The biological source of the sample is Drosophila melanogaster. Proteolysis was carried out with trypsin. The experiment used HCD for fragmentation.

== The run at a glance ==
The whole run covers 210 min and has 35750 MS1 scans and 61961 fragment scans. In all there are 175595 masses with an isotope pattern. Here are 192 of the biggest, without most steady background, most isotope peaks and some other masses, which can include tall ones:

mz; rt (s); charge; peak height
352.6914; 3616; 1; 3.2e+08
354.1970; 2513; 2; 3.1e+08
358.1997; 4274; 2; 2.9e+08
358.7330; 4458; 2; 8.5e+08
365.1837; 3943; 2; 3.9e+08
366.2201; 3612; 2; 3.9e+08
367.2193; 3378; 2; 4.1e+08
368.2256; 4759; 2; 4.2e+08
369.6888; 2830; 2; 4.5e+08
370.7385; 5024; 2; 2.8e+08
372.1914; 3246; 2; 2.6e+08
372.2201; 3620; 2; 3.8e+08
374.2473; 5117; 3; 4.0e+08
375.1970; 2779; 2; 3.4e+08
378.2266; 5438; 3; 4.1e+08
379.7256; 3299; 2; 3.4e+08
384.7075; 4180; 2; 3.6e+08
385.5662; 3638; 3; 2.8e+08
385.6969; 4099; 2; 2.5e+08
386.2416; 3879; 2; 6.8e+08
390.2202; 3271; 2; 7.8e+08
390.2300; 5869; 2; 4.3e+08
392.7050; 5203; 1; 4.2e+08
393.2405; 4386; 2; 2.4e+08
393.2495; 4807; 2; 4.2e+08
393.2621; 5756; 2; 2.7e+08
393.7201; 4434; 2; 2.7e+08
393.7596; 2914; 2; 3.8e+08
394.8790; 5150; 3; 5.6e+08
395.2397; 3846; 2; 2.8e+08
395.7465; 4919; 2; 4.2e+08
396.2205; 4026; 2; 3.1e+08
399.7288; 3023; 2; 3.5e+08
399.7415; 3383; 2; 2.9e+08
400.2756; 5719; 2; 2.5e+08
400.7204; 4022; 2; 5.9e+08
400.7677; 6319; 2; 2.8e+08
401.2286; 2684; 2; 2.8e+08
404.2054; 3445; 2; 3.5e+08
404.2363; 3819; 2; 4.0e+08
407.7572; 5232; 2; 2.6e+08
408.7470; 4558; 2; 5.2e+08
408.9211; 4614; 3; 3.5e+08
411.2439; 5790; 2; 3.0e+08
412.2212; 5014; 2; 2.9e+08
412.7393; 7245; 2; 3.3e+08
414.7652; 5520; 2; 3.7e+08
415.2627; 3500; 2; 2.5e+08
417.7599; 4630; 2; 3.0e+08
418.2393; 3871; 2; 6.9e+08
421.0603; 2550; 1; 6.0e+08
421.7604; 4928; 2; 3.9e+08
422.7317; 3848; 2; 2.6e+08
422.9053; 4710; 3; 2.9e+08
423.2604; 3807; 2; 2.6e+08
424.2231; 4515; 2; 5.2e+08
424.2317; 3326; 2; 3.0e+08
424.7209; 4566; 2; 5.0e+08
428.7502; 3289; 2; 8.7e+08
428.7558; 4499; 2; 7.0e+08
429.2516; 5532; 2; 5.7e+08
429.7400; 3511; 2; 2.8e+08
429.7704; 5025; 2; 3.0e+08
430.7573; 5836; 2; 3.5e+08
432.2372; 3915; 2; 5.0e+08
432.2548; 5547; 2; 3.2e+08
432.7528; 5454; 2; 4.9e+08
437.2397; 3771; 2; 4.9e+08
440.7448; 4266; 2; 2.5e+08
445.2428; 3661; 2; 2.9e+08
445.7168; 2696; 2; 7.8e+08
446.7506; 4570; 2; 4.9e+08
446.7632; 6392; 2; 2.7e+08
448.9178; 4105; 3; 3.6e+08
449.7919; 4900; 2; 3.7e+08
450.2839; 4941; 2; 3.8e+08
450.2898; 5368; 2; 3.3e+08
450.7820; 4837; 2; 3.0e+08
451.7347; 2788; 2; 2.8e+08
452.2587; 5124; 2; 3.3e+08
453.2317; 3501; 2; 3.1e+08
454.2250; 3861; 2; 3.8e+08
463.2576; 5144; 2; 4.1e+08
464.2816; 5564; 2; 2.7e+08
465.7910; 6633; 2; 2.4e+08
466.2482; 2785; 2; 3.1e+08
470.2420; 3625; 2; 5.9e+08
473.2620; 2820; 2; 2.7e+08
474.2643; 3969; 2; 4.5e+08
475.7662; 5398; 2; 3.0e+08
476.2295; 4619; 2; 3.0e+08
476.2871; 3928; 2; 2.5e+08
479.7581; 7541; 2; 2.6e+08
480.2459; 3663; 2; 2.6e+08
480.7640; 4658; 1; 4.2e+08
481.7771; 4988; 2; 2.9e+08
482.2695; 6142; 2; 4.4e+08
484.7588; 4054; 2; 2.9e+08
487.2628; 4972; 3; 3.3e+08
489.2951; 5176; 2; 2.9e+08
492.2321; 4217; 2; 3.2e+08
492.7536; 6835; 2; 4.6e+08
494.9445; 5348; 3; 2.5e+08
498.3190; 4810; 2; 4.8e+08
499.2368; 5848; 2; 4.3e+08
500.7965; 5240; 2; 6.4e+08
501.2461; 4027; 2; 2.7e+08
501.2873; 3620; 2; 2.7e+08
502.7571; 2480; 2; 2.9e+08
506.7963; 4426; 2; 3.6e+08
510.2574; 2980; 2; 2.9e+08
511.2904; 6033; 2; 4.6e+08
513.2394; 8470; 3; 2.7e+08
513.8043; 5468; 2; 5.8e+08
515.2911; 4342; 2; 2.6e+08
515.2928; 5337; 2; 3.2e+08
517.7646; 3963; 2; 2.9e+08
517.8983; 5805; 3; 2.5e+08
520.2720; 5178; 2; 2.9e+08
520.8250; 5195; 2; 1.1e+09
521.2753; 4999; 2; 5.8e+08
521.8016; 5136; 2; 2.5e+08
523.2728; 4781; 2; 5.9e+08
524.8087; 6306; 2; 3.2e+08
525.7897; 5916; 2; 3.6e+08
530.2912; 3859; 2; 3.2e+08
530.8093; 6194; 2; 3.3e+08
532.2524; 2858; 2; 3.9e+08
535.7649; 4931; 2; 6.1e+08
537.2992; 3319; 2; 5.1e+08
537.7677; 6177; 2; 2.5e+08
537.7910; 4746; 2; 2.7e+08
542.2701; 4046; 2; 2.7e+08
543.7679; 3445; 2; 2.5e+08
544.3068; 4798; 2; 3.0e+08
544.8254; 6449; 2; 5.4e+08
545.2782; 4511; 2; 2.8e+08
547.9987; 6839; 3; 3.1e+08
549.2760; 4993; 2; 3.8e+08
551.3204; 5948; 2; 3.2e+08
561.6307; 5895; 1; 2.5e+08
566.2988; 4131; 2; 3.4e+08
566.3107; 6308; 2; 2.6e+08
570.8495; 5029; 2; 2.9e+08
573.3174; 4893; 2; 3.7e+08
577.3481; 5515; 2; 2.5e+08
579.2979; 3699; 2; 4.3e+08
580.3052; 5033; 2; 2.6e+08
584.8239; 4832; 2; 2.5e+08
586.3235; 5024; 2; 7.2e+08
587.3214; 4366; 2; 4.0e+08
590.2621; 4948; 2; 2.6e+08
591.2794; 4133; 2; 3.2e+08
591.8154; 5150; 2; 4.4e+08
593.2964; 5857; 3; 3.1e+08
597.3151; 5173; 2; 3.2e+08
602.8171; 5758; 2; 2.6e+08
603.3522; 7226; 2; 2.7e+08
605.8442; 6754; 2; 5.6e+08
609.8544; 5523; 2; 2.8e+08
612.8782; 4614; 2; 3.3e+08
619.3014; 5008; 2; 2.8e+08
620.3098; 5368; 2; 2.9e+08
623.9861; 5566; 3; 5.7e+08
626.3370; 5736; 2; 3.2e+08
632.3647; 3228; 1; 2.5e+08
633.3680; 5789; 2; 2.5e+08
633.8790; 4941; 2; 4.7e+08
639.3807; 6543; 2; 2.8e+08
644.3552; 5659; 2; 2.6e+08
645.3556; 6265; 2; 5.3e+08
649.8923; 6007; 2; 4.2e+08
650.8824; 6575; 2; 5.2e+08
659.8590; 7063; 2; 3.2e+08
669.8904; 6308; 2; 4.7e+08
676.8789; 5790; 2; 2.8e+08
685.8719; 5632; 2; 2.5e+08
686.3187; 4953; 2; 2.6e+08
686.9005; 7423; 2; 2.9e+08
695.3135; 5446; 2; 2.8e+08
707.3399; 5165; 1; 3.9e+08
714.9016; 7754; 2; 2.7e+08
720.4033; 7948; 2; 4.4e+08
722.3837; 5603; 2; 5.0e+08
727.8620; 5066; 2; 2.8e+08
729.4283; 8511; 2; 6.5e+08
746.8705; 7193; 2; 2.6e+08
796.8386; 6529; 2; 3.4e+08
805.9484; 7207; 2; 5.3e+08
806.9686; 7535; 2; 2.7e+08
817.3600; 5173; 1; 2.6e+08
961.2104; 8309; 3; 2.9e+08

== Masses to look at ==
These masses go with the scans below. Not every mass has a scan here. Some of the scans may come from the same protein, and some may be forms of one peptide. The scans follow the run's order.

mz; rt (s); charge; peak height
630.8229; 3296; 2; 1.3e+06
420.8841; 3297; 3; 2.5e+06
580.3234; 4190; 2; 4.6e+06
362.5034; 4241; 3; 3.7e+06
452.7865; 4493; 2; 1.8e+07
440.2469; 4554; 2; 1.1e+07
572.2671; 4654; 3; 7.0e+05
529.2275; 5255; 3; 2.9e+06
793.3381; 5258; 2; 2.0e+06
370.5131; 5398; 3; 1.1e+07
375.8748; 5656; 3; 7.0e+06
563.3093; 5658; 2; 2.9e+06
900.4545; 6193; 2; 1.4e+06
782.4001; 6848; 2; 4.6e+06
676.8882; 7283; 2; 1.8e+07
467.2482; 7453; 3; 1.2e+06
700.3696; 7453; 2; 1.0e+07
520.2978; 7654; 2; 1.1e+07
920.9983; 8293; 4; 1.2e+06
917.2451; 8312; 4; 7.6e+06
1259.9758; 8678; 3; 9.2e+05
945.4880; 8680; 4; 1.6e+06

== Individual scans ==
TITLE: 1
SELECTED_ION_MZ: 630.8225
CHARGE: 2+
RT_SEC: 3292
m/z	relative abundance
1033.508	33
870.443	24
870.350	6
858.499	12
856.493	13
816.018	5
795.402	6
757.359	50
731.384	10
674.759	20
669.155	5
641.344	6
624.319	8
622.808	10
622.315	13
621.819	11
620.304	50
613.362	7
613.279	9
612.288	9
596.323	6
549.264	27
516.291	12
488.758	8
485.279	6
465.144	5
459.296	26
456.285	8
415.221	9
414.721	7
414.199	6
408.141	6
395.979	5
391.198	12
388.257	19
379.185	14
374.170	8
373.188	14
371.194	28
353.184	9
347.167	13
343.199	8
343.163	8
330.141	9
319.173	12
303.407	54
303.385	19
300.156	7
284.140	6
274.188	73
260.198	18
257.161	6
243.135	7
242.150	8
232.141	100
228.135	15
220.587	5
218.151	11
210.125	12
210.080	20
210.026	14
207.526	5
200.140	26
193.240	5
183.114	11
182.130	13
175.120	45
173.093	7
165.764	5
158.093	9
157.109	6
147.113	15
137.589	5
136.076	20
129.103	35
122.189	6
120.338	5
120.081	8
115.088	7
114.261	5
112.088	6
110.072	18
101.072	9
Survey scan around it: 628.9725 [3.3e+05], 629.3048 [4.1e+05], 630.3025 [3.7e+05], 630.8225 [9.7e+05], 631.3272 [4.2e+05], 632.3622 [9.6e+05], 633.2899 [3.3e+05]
Peptide matches: {"QVYLHATEGSR": 0.99}
Assigned peaks: {"y1": 175.120, "y3": 319.173, "y5": 549.264, "y6": 620.304, "y7": 757.359, "y7 2+": 379.185, "y8": 870.443, "y9": 1033.508, "b2": 228.135, "b3": 391.198, "b5": 641.344, "y1-H2O": 157.109, "y1-NH3": 158.093, "b2-H2O": 210.125, "b3-H2O": 373.188, "b3-NH3": 374.170, "b5-NH3": 624.319, "a1": 101.072, "a2": 200.140, "prec-H2O 2+": 621.819, "prec-NH3 2+": 622.315, "H immonium": 110.072, "R-NH3 immonium": 112.088, "Y immonium": 136.076}

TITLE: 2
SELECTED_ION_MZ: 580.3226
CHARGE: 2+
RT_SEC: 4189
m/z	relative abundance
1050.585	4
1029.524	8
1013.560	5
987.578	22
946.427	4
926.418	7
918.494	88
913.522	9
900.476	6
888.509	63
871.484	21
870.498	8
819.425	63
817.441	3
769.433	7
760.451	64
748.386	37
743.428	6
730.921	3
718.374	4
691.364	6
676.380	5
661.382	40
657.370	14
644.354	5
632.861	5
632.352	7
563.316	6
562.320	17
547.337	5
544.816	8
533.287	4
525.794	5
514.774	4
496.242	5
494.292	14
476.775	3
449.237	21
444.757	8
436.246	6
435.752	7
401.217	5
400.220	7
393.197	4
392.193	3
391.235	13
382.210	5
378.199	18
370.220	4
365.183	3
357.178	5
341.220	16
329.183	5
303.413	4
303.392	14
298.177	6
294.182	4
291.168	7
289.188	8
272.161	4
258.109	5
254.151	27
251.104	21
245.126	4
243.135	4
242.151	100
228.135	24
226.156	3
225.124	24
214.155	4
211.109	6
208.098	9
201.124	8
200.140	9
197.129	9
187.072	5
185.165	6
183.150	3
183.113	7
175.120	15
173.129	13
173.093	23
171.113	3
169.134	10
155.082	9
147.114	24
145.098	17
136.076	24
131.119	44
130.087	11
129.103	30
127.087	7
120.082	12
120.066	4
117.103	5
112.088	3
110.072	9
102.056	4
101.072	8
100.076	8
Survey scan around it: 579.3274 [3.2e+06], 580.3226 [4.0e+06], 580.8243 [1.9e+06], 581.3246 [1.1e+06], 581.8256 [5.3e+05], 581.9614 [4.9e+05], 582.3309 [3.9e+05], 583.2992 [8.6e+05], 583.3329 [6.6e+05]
Peptide matches: {"LQVAGEIASGSK": 0.99}
Assigned peaks: {"y1": 147.114, "y3": 291.168, "y4": 378.199, "y5": 449.237, "y6": 562.320, "y7": 691.364, "y8": 748.386, "y9": 819.425, "y10": 918.494, "b2": 242.151, "b3": 341.220, "y1-H2O": 129.103, "y1-NH3": 130.087, "y10-H2O": 900.476, "y11-NH3": 1029.524, "y11-H2O 2+": 514.774, "b2-NH3": 225.124, "a2": 214.155, "internal VAG": 228.135, "internal IAS-H2O": 254.151, "internal AGE": 258.109, "internal IAS": 272.161, "internal IASG": 329.183, "internal VAGE": 357.178, "Q immonium": 101.072, "E immonium": 102.056}

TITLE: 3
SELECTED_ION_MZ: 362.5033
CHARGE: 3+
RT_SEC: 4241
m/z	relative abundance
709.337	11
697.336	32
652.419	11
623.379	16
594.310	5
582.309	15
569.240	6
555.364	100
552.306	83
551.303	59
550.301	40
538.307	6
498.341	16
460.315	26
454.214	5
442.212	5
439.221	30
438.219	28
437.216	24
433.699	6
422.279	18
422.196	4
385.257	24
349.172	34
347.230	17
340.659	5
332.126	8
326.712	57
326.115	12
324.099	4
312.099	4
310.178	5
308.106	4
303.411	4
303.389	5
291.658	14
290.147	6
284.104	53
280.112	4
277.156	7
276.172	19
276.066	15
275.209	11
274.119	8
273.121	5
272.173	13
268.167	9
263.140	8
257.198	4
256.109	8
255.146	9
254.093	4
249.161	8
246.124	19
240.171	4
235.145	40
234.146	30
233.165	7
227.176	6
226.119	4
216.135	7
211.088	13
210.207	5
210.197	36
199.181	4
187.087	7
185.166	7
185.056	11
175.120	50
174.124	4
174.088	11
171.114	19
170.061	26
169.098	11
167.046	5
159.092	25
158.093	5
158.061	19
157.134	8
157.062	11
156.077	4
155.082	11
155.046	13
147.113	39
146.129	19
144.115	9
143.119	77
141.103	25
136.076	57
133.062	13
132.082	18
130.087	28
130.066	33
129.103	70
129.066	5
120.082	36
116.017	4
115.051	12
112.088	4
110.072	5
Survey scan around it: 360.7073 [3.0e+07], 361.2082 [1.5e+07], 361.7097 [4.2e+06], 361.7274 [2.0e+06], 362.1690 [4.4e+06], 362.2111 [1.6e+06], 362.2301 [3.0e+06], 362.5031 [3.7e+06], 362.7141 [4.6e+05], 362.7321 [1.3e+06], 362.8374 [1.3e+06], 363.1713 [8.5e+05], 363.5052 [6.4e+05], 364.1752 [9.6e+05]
Peptide matches: {"NSWDC(+57.02)FKK at M+1": 0.95}
Assigned peaks: {"y1": 147.113, "y2": 275.209, "y3": 422.279, "y4": 582.309, "y4 2+": 291.658, "y5": 697.336, "y5 2+": 349.172, "y6 2+": 442.212, "y1-H2O": 129.103, "y1-NH3": 130.087, "y2-H2O": 257.198, "y5-NH3 2+": 340.659, "y6-NH3 2+": 433.699, "b2-NH3": 185.056, "a2": 174.088, "F immonium": 120.082, "W immonium": 159.092}

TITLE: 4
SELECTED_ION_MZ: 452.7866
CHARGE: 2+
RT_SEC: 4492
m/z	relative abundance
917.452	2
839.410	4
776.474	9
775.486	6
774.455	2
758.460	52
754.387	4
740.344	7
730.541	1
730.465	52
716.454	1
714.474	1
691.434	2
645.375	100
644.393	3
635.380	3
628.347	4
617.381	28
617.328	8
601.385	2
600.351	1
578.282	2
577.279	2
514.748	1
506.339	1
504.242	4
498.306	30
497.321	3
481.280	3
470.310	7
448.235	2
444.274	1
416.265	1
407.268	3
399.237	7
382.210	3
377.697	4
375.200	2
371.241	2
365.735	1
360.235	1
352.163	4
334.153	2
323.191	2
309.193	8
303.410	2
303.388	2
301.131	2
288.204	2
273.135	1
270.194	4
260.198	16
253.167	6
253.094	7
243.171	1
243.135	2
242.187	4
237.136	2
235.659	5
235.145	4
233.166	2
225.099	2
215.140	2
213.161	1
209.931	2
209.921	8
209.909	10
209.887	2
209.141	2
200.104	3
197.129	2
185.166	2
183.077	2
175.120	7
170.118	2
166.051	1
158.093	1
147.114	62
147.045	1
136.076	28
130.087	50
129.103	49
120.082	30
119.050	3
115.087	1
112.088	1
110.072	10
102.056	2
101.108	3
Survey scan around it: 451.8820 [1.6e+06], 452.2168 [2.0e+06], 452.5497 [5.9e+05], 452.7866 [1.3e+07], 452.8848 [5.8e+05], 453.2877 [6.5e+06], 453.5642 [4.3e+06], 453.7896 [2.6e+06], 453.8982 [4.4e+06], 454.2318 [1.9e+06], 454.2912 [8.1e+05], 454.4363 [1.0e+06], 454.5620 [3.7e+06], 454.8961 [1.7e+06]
Peptide matches: {"LREVFLK": 0.99}
Assigned peaks: {"y1": 147.114, "y2": 260.198, "y3": 407.268, "y4": 506.339, "y5": 635.380, "b2": 270.194, "b3": 399.237, "b4": 498.306, "b5": 645.375, "b5 2+": 323.191, "b6": 758.460, "y1-H2O": 129.103, "y1-NH3": 130.087, "y2-H2O": 242.187, "y2-NH3": 243.171, "y6-NH3": 774.455, "b2-NH3": 253.167, "b3-NH3": 382.210, "b4-NH3": 481.280, "b5-NH3": 628.347, "a3": 371.241, "a4": 470.310, "a5": 617.381, "a6": 730.465, "prec-NH3 2+": 444.274, "K immonium": 101.108, "E immonium": 102.056, "R-NH3 immonium": 112.088, "F immonium": 120.082}
Probably co-isolated: AQLEYHLEAER (3+, m/z 453.56): y1 175.120, b2 200.104, y3 375.200, y4 504.242, y5 617.328, y6 754.387, y7 917.452

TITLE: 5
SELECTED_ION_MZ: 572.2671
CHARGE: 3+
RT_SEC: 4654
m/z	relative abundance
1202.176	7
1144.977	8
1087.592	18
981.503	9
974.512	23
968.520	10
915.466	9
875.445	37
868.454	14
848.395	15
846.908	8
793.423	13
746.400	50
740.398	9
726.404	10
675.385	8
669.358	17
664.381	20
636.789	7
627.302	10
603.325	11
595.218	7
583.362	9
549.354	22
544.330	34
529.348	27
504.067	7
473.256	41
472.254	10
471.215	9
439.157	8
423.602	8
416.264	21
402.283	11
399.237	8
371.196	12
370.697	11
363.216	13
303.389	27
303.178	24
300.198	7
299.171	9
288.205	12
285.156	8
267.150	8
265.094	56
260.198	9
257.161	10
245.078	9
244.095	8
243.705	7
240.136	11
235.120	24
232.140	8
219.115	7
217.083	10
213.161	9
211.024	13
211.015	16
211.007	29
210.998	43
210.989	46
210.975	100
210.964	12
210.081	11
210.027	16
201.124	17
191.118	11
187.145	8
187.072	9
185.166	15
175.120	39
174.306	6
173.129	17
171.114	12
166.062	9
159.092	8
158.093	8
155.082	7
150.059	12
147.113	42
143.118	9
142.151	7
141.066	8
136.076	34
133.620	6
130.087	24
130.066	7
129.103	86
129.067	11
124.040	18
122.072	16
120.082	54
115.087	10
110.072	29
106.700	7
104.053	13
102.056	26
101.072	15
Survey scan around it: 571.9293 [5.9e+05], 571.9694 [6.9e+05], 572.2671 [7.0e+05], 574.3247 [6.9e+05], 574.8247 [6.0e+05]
Peptide matches: {"NGEHYMTSEDFVRK at M+2": 0.70, "N(+0.98)GEHYMTSEDFVRK at M+1": 0.20}
The 1 Da shift has two readings: isotope or deamidation.
Assigned peaks, taking the likeliest candidate: {"y1": 147.113, "y3": 402.283, "y4": 549.354, "y5": 664.381, "y6": 793.423, "y8": 981.503, "y1-H2O": 129.103, "y1-NH3": 130.087, "E immonium": 102.056, "M immonium": 104.053, "H immonium": 110.072, "F immonium": 120.082, "Y immonium": 136.076}

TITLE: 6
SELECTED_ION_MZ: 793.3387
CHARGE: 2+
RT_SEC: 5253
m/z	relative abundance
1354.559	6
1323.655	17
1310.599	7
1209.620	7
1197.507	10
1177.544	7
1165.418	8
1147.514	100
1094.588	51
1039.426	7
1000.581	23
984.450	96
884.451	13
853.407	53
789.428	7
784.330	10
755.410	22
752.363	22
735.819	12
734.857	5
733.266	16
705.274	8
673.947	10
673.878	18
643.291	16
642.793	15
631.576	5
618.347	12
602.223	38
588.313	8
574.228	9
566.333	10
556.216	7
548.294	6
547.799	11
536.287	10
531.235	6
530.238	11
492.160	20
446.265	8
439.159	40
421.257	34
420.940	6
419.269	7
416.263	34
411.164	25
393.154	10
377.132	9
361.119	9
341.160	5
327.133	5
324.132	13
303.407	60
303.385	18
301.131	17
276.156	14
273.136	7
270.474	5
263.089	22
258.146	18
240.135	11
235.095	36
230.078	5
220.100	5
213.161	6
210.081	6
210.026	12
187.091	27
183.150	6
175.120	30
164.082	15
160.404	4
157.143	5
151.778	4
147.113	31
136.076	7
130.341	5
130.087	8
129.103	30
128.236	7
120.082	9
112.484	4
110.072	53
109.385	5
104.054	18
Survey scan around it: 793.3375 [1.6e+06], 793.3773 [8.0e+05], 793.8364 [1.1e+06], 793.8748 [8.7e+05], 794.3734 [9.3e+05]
Peptide matches: {"N(+0.98)GEHYMTSEDFVR": 0.99}
Assigned peaks: {"y1": 175.120, "y3": 421.257, "y4": 536.287, "y6": 752.363, "y7": 853.407, "y8": 984.450, "y9": 1147.514, "y10 2+": 642.793, "y12 2+": 735.819, "b4": 439.159, "b5": 602.223, "b6": 733.266, "b10": 1165.418, "a4": 411.164, "a5": 574.228, "a6": 705.274, "prec-H2O 2+": 784.330, "internal GEH": 324.132, "M immonium": 104.054, "H immonium": 110.072, "F immonium": 120.082, "Y immonium": 136.076, "y10 2+ iso1": 643.291}

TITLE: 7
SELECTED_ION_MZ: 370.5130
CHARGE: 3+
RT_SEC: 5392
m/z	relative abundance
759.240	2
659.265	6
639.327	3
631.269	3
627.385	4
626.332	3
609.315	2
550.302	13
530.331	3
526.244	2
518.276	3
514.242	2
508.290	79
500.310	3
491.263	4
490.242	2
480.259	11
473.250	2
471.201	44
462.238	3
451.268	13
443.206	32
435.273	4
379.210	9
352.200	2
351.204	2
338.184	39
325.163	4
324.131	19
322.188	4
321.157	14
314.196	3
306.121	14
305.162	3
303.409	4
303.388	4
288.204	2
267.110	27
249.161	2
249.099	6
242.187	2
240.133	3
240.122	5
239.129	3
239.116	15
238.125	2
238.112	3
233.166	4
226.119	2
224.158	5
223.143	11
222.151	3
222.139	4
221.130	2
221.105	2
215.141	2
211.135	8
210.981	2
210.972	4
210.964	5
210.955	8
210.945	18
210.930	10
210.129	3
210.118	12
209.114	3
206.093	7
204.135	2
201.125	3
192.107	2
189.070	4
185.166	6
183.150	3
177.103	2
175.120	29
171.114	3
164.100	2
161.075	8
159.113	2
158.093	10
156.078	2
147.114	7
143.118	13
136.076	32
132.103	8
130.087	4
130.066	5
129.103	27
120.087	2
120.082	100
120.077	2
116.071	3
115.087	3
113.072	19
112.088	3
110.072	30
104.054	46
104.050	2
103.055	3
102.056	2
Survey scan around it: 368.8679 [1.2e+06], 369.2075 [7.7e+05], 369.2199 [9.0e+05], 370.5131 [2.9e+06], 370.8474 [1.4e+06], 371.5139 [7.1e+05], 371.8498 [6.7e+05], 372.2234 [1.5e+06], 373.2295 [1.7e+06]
Peptide matches: {"HEGFMGLYR": 0.99}
Assigned peaks: {"y1": 175.120, "y2": 338.184, "y3": 451.268, "y4": 508.290, "y5": 639.327, "b2": 267.110, "b3": 324.131, "b4": 471.201, "b6": 659.265, "y1-NH3": 158.093, "y2-NH3": 321.157, "y4-NH3": 491.263, "b2-H2O": 249.099, "b3-H2O": 306.121, "a2": 239.116, "a4": 443.206, "a6": 631.269, "internal GL-CO": 143.118, "internal MG-CO": 161.075, "internal GL": 171.114, "internal MG": 189.070, "E immonium": 102.056, "M immonium": 104.054, "H immonium": 110.072, "R-NH3 immonium": 112.088, "F immonium": 120.082, "Y immonium": 136.076}

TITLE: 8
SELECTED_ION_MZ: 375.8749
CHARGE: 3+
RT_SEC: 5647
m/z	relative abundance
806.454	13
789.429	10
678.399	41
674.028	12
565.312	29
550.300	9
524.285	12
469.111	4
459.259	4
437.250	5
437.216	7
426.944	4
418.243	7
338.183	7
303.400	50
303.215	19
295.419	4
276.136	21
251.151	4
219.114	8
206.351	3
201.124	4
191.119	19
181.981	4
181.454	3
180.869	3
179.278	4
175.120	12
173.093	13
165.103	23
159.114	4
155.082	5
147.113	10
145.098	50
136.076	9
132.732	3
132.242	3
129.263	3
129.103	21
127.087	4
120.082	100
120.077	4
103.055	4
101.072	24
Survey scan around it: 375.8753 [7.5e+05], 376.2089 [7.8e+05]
Peptide matches: {"TAFQLFDRK": 0.99}
Assigned peaks: {"y1": 147.113, "y2": 303.215, "y3": 418.243, "y4": 565.312, "y5": 678.399, "y6": 806.454, "b2": 173.093, "y1-H2O": 129.103, "y6-NH3": 789.429, "b2-H2O": 155.082, "a2": 145.098, "internal AF-CO": 191.119, "internal AF": 219.114, "internal FQ": 276.136, "Q immonium": 101.072, "F immonium": 120.082}

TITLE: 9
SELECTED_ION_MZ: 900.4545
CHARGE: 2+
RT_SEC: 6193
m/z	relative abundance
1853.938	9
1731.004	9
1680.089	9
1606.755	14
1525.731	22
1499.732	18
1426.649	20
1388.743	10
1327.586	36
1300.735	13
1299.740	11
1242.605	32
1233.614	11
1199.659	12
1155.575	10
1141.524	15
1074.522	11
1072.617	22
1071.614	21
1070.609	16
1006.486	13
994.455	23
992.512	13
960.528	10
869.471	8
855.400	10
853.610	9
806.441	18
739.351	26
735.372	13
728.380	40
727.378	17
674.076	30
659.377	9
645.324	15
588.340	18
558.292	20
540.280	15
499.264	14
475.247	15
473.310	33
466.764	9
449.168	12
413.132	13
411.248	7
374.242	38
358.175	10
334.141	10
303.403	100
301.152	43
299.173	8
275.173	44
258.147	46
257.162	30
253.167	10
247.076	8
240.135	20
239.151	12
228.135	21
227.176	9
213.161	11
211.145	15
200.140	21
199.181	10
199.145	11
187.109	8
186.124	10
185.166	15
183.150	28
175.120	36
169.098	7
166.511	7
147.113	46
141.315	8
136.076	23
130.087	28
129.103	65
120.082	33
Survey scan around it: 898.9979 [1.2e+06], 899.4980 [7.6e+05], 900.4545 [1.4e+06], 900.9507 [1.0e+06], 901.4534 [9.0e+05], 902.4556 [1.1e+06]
Peptide matches: {"KGN(+0.98)GTVSYADFADVVQK": 0.98}
Assigned peaks: {"y1": 147.113, "y2": 275.173, "y3": 374.242, "y4": 473.310, "y5": 588.340, "y6": 659.377, "y7": 806.441, "y9": 992.512, "y10": 1155.575, "y11": 1242.605, "y14": 1499.732, "b2": 186.124, "b3": 301.152, "b4": 358.175, "b6": 558.292, "b7": 645.324, "b10": 994.455, "b11": 1141.524, "b13": 1327.586, "b14": 1426.649, "b15": 1525.731, "y1-H2O": 129.103, "y1-NH3": 130.087, "y2-H2O": 257.162, "y2-NH3": 258.147, "b2-NH3": 169.098, "b6-H2O": 540.280, "internal VS": 187.109, "internal VV": 199.145, "internal VQ-CO": 200.140, "internal VQ": 228.135, "internal ADF": 334.141, "internal DFAD": 449.168, "F immonium": 120.082, "Y immonium": 136.076}

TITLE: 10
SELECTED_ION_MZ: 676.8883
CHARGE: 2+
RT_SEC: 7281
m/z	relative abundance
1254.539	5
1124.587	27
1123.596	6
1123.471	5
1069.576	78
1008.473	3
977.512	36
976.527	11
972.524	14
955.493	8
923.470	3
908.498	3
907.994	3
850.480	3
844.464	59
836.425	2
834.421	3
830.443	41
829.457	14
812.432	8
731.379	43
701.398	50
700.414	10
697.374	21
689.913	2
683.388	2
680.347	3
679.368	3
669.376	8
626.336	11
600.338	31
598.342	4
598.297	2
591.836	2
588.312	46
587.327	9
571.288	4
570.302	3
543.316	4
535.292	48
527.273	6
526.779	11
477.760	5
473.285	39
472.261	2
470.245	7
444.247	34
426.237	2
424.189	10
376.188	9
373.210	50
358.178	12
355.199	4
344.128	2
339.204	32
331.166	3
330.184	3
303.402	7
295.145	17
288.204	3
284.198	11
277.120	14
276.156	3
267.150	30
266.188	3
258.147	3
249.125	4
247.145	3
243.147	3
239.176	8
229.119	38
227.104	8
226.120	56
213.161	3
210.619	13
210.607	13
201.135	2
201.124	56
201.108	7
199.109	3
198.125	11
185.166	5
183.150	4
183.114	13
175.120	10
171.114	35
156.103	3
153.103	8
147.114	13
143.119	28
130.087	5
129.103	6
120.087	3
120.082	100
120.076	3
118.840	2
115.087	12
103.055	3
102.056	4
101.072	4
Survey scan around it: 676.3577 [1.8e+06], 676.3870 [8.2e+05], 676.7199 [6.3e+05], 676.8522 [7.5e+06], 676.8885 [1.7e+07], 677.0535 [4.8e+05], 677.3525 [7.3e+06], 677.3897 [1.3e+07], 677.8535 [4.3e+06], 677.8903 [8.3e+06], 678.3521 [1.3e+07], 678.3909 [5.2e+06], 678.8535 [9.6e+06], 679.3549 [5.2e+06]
Peptide matches: {"GLLPQLMGVAPEK": 0.99}
Assigned peaks: {"y1": 147.114, "y2": 276.156, "y3": 373.210, "y4": 444.247, "y5": 543.316, "y6": 600.338, "y7": 731.379, "y8": 844.464, "y9": 972.524, "y10": 1069.576, "y10 2+": 535.292, "y11 2+": 591.836, "b2": 171.114, "b3": 284.198, "y1-H2O": 129.103, "y1-NH3": 130.087, "y2-H2O": 258.147, "y3-H2O": 355.199, "y4-H2O": 426.237, "y9-NH3": 955.493, "y9-H2O 2+": 477.760, "y10-NH3 2+": 526.779, "b2-H2O": 153.103, "b3-H2O": 266.188, "a2": 143.119, "internal LPQ": 339.204, "internal PQLM": 470.245, "internal PQLMGV": 626.336, "Q immonium": 101.072, "E immonium": 102.056}
Probably co-isolated: EVFFELNGQLR (2+, m/z 676.36): y1 175.120, b2 229.119, y2 288.204, b3 376.188, y4 473.285, y5 587.327, y6 700.414, y7 829.457, y8 976.527, y9 1123.596

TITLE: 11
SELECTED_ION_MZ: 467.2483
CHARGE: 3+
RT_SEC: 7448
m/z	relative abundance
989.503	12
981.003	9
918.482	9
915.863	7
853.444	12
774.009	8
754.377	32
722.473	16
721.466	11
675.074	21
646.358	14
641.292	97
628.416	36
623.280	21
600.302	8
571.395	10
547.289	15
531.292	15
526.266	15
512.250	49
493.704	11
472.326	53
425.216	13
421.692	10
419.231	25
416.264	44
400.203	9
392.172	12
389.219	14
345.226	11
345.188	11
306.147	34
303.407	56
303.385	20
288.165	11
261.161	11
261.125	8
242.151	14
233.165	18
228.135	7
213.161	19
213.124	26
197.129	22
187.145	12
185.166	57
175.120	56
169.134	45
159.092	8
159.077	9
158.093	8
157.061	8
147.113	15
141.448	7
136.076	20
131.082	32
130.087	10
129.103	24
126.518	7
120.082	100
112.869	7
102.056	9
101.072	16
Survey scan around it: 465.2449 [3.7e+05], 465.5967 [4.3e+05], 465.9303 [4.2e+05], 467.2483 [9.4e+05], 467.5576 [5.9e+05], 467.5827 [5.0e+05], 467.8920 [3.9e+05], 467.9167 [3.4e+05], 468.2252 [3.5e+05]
Peptide matches: {"SAFIQVLESSYR": 0.99}
Assigned peaks: {"y1": 175.120, "y3": 425.216, "y4": 512.250, "y5": 641.292, "y6": 754.377, "y7": 853.444, "b2": 159.077, "b3": 306.147, "b4": 419.231, "b5": 547.289, "b6": 646.358, "y1-NH3": 158.093, "y5-H2O": 623.280, "a2": 131.082, "internal VL-CO": 185.166, "internal VL": 213.161, "internal QV": 228.135, "internal FI-CO": 233.165, "internal IQ": 242.151, "internal FI": 261.161, "internal FIQ": 389.219, "Q immonium": 101.072, "E immonium": 102.056, "F immonium": 120.082, "Y immonium": 136.076}

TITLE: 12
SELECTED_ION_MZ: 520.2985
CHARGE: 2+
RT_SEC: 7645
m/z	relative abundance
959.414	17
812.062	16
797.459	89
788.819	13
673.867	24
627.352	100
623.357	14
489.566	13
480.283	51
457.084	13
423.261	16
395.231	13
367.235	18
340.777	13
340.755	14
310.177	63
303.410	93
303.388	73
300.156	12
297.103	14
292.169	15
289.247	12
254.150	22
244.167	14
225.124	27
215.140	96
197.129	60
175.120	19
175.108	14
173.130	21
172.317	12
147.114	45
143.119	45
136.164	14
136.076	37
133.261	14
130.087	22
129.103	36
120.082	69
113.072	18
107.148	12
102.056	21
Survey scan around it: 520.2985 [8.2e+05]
Peptide matches: {"ELGLFGLYK": 0.99}
Assigned peaks: {"y1": 147.114, "y2": 310.177, "y3": 423.261, "y4": 480.283, "y5": 627.352, "y7": 797.459, "b3": 300.156, "y1-H2O": 129.103, "y1-NH3": 130.087, "y2-H2O": 292.169, "b2-H2O": 225.124, "b4-H2O": 395.231, "a1": 102.056, "a2": 215.140, "F immonium": 120.082, "Y immonium": 136.076}

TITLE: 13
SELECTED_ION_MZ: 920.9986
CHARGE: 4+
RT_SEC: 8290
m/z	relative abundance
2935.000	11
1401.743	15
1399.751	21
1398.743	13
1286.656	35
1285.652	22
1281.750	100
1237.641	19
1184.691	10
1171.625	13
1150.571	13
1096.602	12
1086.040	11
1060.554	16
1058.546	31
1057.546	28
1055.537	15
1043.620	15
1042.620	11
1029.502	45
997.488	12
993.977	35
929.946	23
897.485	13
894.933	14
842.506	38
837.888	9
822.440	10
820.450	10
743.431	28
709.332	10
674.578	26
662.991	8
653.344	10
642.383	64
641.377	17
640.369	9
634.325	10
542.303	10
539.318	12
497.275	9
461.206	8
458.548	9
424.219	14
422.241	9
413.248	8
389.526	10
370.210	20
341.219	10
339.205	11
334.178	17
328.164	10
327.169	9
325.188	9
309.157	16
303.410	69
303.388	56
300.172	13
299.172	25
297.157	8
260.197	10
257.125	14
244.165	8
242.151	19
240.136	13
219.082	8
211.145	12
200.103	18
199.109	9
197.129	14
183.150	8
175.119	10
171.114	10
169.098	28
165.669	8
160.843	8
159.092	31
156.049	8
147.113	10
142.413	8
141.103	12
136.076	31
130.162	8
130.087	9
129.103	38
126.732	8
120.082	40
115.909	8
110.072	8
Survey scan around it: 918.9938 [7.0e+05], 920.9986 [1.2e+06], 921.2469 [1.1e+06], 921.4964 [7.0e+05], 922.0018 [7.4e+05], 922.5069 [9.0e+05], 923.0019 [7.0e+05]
Peptide matches: {"AM(+15.99)MADKDGYNHPLTLLAAGAIAGVPAASLVTPADVIK at M+2": 0.80, "AMM(+15.99)ADKDGYNHPLTLLAAGAIAGVPAASLVTPADVIK at M+2": 0.10}
Same sequence; the site is what is uncertain.
Assigned peaks, taking the likeliest candidate: {"y1": 147.113, "y2": 260.197, "y6": 642.383, "y7": 743.431, "y8": 842.506, "y10": 1042.620, "y12": 1184.691, "y13": 1281.750, "y13 2+": 641.377, "b2": 219.082, "b15 2+": 837.888, "b17 2+": 929.946, "b19 2+": 993.977, "b19 3+": 662.991, "b20 2+": 1029.502, "b21 2+": 1086.040, "y1-H2O": 129.103, "y1-NH3": 130.087, "internal AAG": 200.103, "internal PAA": 240.136, "internal GAI": 242.151, "internal AGVP": 325.188, "internal PAAS": 327.169, "internal VPAA": 339.205, "internal IAGV": 341.219, "internal PAASLV": 539.318, "H immonium": 110.072, "Y immonium": 136.076, "y10 iso1": 1043.620}

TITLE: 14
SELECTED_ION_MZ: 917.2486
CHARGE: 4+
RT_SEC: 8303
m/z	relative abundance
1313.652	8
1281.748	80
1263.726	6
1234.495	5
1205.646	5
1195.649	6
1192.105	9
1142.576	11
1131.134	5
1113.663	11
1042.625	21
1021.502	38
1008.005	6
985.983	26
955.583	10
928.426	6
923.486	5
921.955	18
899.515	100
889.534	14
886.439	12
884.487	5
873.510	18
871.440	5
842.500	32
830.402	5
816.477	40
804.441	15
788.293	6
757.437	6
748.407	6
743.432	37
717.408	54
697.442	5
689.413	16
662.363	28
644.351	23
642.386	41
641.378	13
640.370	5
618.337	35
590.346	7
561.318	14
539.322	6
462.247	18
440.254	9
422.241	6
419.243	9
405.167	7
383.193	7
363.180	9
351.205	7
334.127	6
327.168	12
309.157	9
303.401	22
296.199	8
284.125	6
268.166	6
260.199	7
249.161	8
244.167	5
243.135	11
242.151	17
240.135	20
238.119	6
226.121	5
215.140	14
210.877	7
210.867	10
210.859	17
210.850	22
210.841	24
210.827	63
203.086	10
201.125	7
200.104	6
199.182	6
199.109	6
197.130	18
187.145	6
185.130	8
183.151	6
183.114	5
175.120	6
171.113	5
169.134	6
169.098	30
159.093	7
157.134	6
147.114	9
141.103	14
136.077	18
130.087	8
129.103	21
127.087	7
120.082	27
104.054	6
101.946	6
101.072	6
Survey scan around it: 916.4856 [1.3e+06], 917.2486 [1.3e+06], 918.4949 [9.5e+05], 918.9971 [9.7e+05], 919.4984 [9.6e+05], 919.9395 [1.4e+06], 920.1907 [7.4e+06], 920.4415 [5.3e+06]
Peptide matches: {"AMMADKDGYNHPLTLLAAGAIAGVPAASLVTPADVIK at M+3": 0.90}
Assigned peaks: {"y1": 147.114, "y2": 260.199, "y6": 642.386, "y7": 743.432, "y8": 842.500, "y9": 955.583, "y10": 1042.625, "y11": 1113.663, "y13": 1281.748, "y13 2+": 641.378, "b2": 203.086, "b3": 334.127, "b4": 405.167, "b11": 1234.495, "b16 2+": 886.439, "b17 2+": 921.955, "b19 2+": 985.983, "b20 2+": 1021.502, "y1-H2O": 129.103, "y1-NH3": 130.087, "y13-H2O": 1263.726, "internal AAG": 200.104, "internal PAA": 240.135, "internal GAI": 242.151, "internal VPA": 268.166, "internal PAD": 284.125, "internal PAAS": 327.168, "internal PADV": 383.193, "internal PAASL": 440.254, "internal NHPL": 462.247, "internal PAASLV": 539.322, "M immonium": 104.054, "Y immonium": 136.077}

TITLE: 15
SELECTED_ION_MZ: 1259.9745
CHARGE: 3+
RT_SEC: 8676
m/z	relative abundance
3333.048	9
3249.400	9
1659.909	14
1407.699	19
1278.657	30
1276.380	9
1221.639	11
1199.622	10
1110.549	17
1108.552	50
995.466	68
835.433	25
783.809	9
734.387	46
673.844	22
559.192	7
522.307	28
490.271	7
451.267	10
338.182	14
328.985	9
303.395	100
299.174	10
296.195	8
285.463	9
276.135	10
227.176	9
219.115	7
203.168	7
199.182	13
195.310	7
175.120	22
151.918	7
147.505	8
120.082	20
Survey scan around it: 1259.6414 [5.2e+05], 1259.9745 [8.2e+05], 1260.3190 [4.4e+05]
Peptide matches: {"LLANIADTSKDGLISFSEFQAFEGLLC(+57.02)TPDALYR at M+2": 0.85, "another sequence or form": 0.15}
Assigned peaks: {"y1": 175.120, "y2": 338.182, "y3": 451.267, "y4": 522.307, "y6": 734.387, "y7": 835.433, "y8": 995.466, "y9": 1108.552, "y10": 1221.639, "y11": 1278.657, "y12": 1407.699, "b2": 227.176, "b12": 1199.622, "b16": 1659.909, "a2": 199.182, "internal AF": 219.115, "internal FQ": 276.135, "internal LAN": 299.174, "F immonium": 120.082}

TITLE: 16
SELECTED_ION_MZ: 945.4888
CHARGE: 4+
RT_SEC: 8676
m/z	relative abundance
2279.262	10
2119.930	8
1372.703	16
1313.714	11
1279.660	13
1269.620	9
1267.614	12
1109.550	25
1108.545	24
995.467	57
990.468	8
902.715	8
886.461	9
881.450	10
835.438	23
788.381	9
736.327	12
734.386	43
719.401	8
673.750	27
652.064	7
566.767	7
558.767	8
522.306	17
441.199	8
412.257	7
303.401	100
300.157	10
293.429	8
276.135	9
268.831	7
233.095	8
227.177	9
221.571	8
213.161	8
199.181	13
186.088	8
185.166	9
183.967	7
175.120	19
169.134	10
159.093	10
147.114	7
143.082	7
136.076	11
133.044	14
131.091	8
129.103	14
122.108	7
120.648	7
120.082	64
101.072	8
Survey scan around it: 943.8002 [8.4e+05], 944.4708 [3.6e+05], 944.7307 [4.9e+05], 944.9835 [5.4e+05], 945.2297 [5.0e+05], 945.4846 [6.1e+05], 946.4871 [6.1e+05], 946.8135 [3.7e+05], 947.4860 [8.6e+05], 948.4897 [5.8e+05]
Peptide matches: {"LLANIADTSKDGLISFSEFQAFEGLLC(+57.02)TPDALYR at M+3": 0.60, "another sequence or form": 0.40}
Assigned peaks: {"y1": 175.120, "y4": 522.306, "y6": 734.386, "y7": 835.438, "y8": 995.467, "y9": 1108.545, "b2": 227.177, "b4": 412.257, "b24-NH3 2+": 1269.620, "a2": 199.181, "internal IAD": 300.157, "Q immonium": 101.072, "F immonium": 120.082, "C(cam) immonium": 133.044, "Y immonium": 136.076, "y9 iso1": 1109.550}

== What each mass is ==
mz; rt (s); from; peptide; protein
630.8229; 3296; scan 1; QVYLHATEGSR; Aralar
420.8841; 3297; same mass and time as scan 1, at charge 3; QVYLHATEGSR; Aralar
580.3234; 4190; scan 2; LQVAGEIASGSK; Aralar
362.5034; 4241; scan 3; NSWDC(+57.02)FKK at M+1; Aralar
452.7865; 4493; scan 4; LREVFLK; Aralar
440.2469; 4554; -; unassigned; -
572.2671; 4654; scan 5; NGEHYMTSEDFVRK at M+2 (uncertain); Aralar
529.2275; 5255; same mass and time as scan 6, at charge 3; N(+0.98)GEHYMTSEDFVR; Aralar
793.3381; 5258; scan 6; N(+0.98)GEHYMTSEDFVR; Aralar
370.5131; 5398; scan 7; HEGFMGLYR; Aralar
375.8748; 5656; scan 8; TAFQLFDRK; Aralar
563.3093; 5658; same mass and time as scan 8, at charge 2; TAFQLFDRK; Aralar
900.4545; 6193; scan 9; KGN(+0.98)GTVSYADFADVVQK; Aralar
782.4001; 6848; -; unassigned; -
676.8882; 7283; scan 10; GLLPQLMGVAPEK; Aralar
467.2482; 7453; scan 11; SAFIQVLESSYR; Aralar
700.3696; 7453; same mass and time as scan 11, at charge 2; SAFIQVLESSYR; Aralar
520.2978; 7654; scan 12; ELGLFGLYK; Aralar
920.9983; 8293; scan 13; AM(+15.99)MADKDGYNHPLTLLAAGAIAGVPAASLVTPADVIK at M+2 (site uncertain); Aralar
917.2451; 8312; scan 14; AMMADKDGYNHPLTLLAAGAIAGVPAASLVTPADVIK at M+3; Aralar
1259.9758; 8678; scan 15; LLANIADTSKDGLISFSEFQAFEGLLC(+57.02)TPDALYR at M+2; Aralar
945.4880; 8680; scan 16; LLANIADTSKDGLISFSEFQAFEGLLC(+57.02)TPDALYR at M+3 (uncertain); Aralar, if the peptide is right

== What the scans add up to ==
- Scans 1, 2, 3, 4, 5, 6, 7, 8, 9, 10, 11, 12, 13, 14 and 15: 14 peptides of Electrogenic aspartate/glutamate antiporter Aralar, mitochondrial (Aralar, Q9VA73). These scans cover residues 35-41, 48-61, 78-136, 250-260, 334-345, 386-393, 397-418, 469-480, 489-497 and 522-558 of its 695 residues. Scan 16 may belong here too.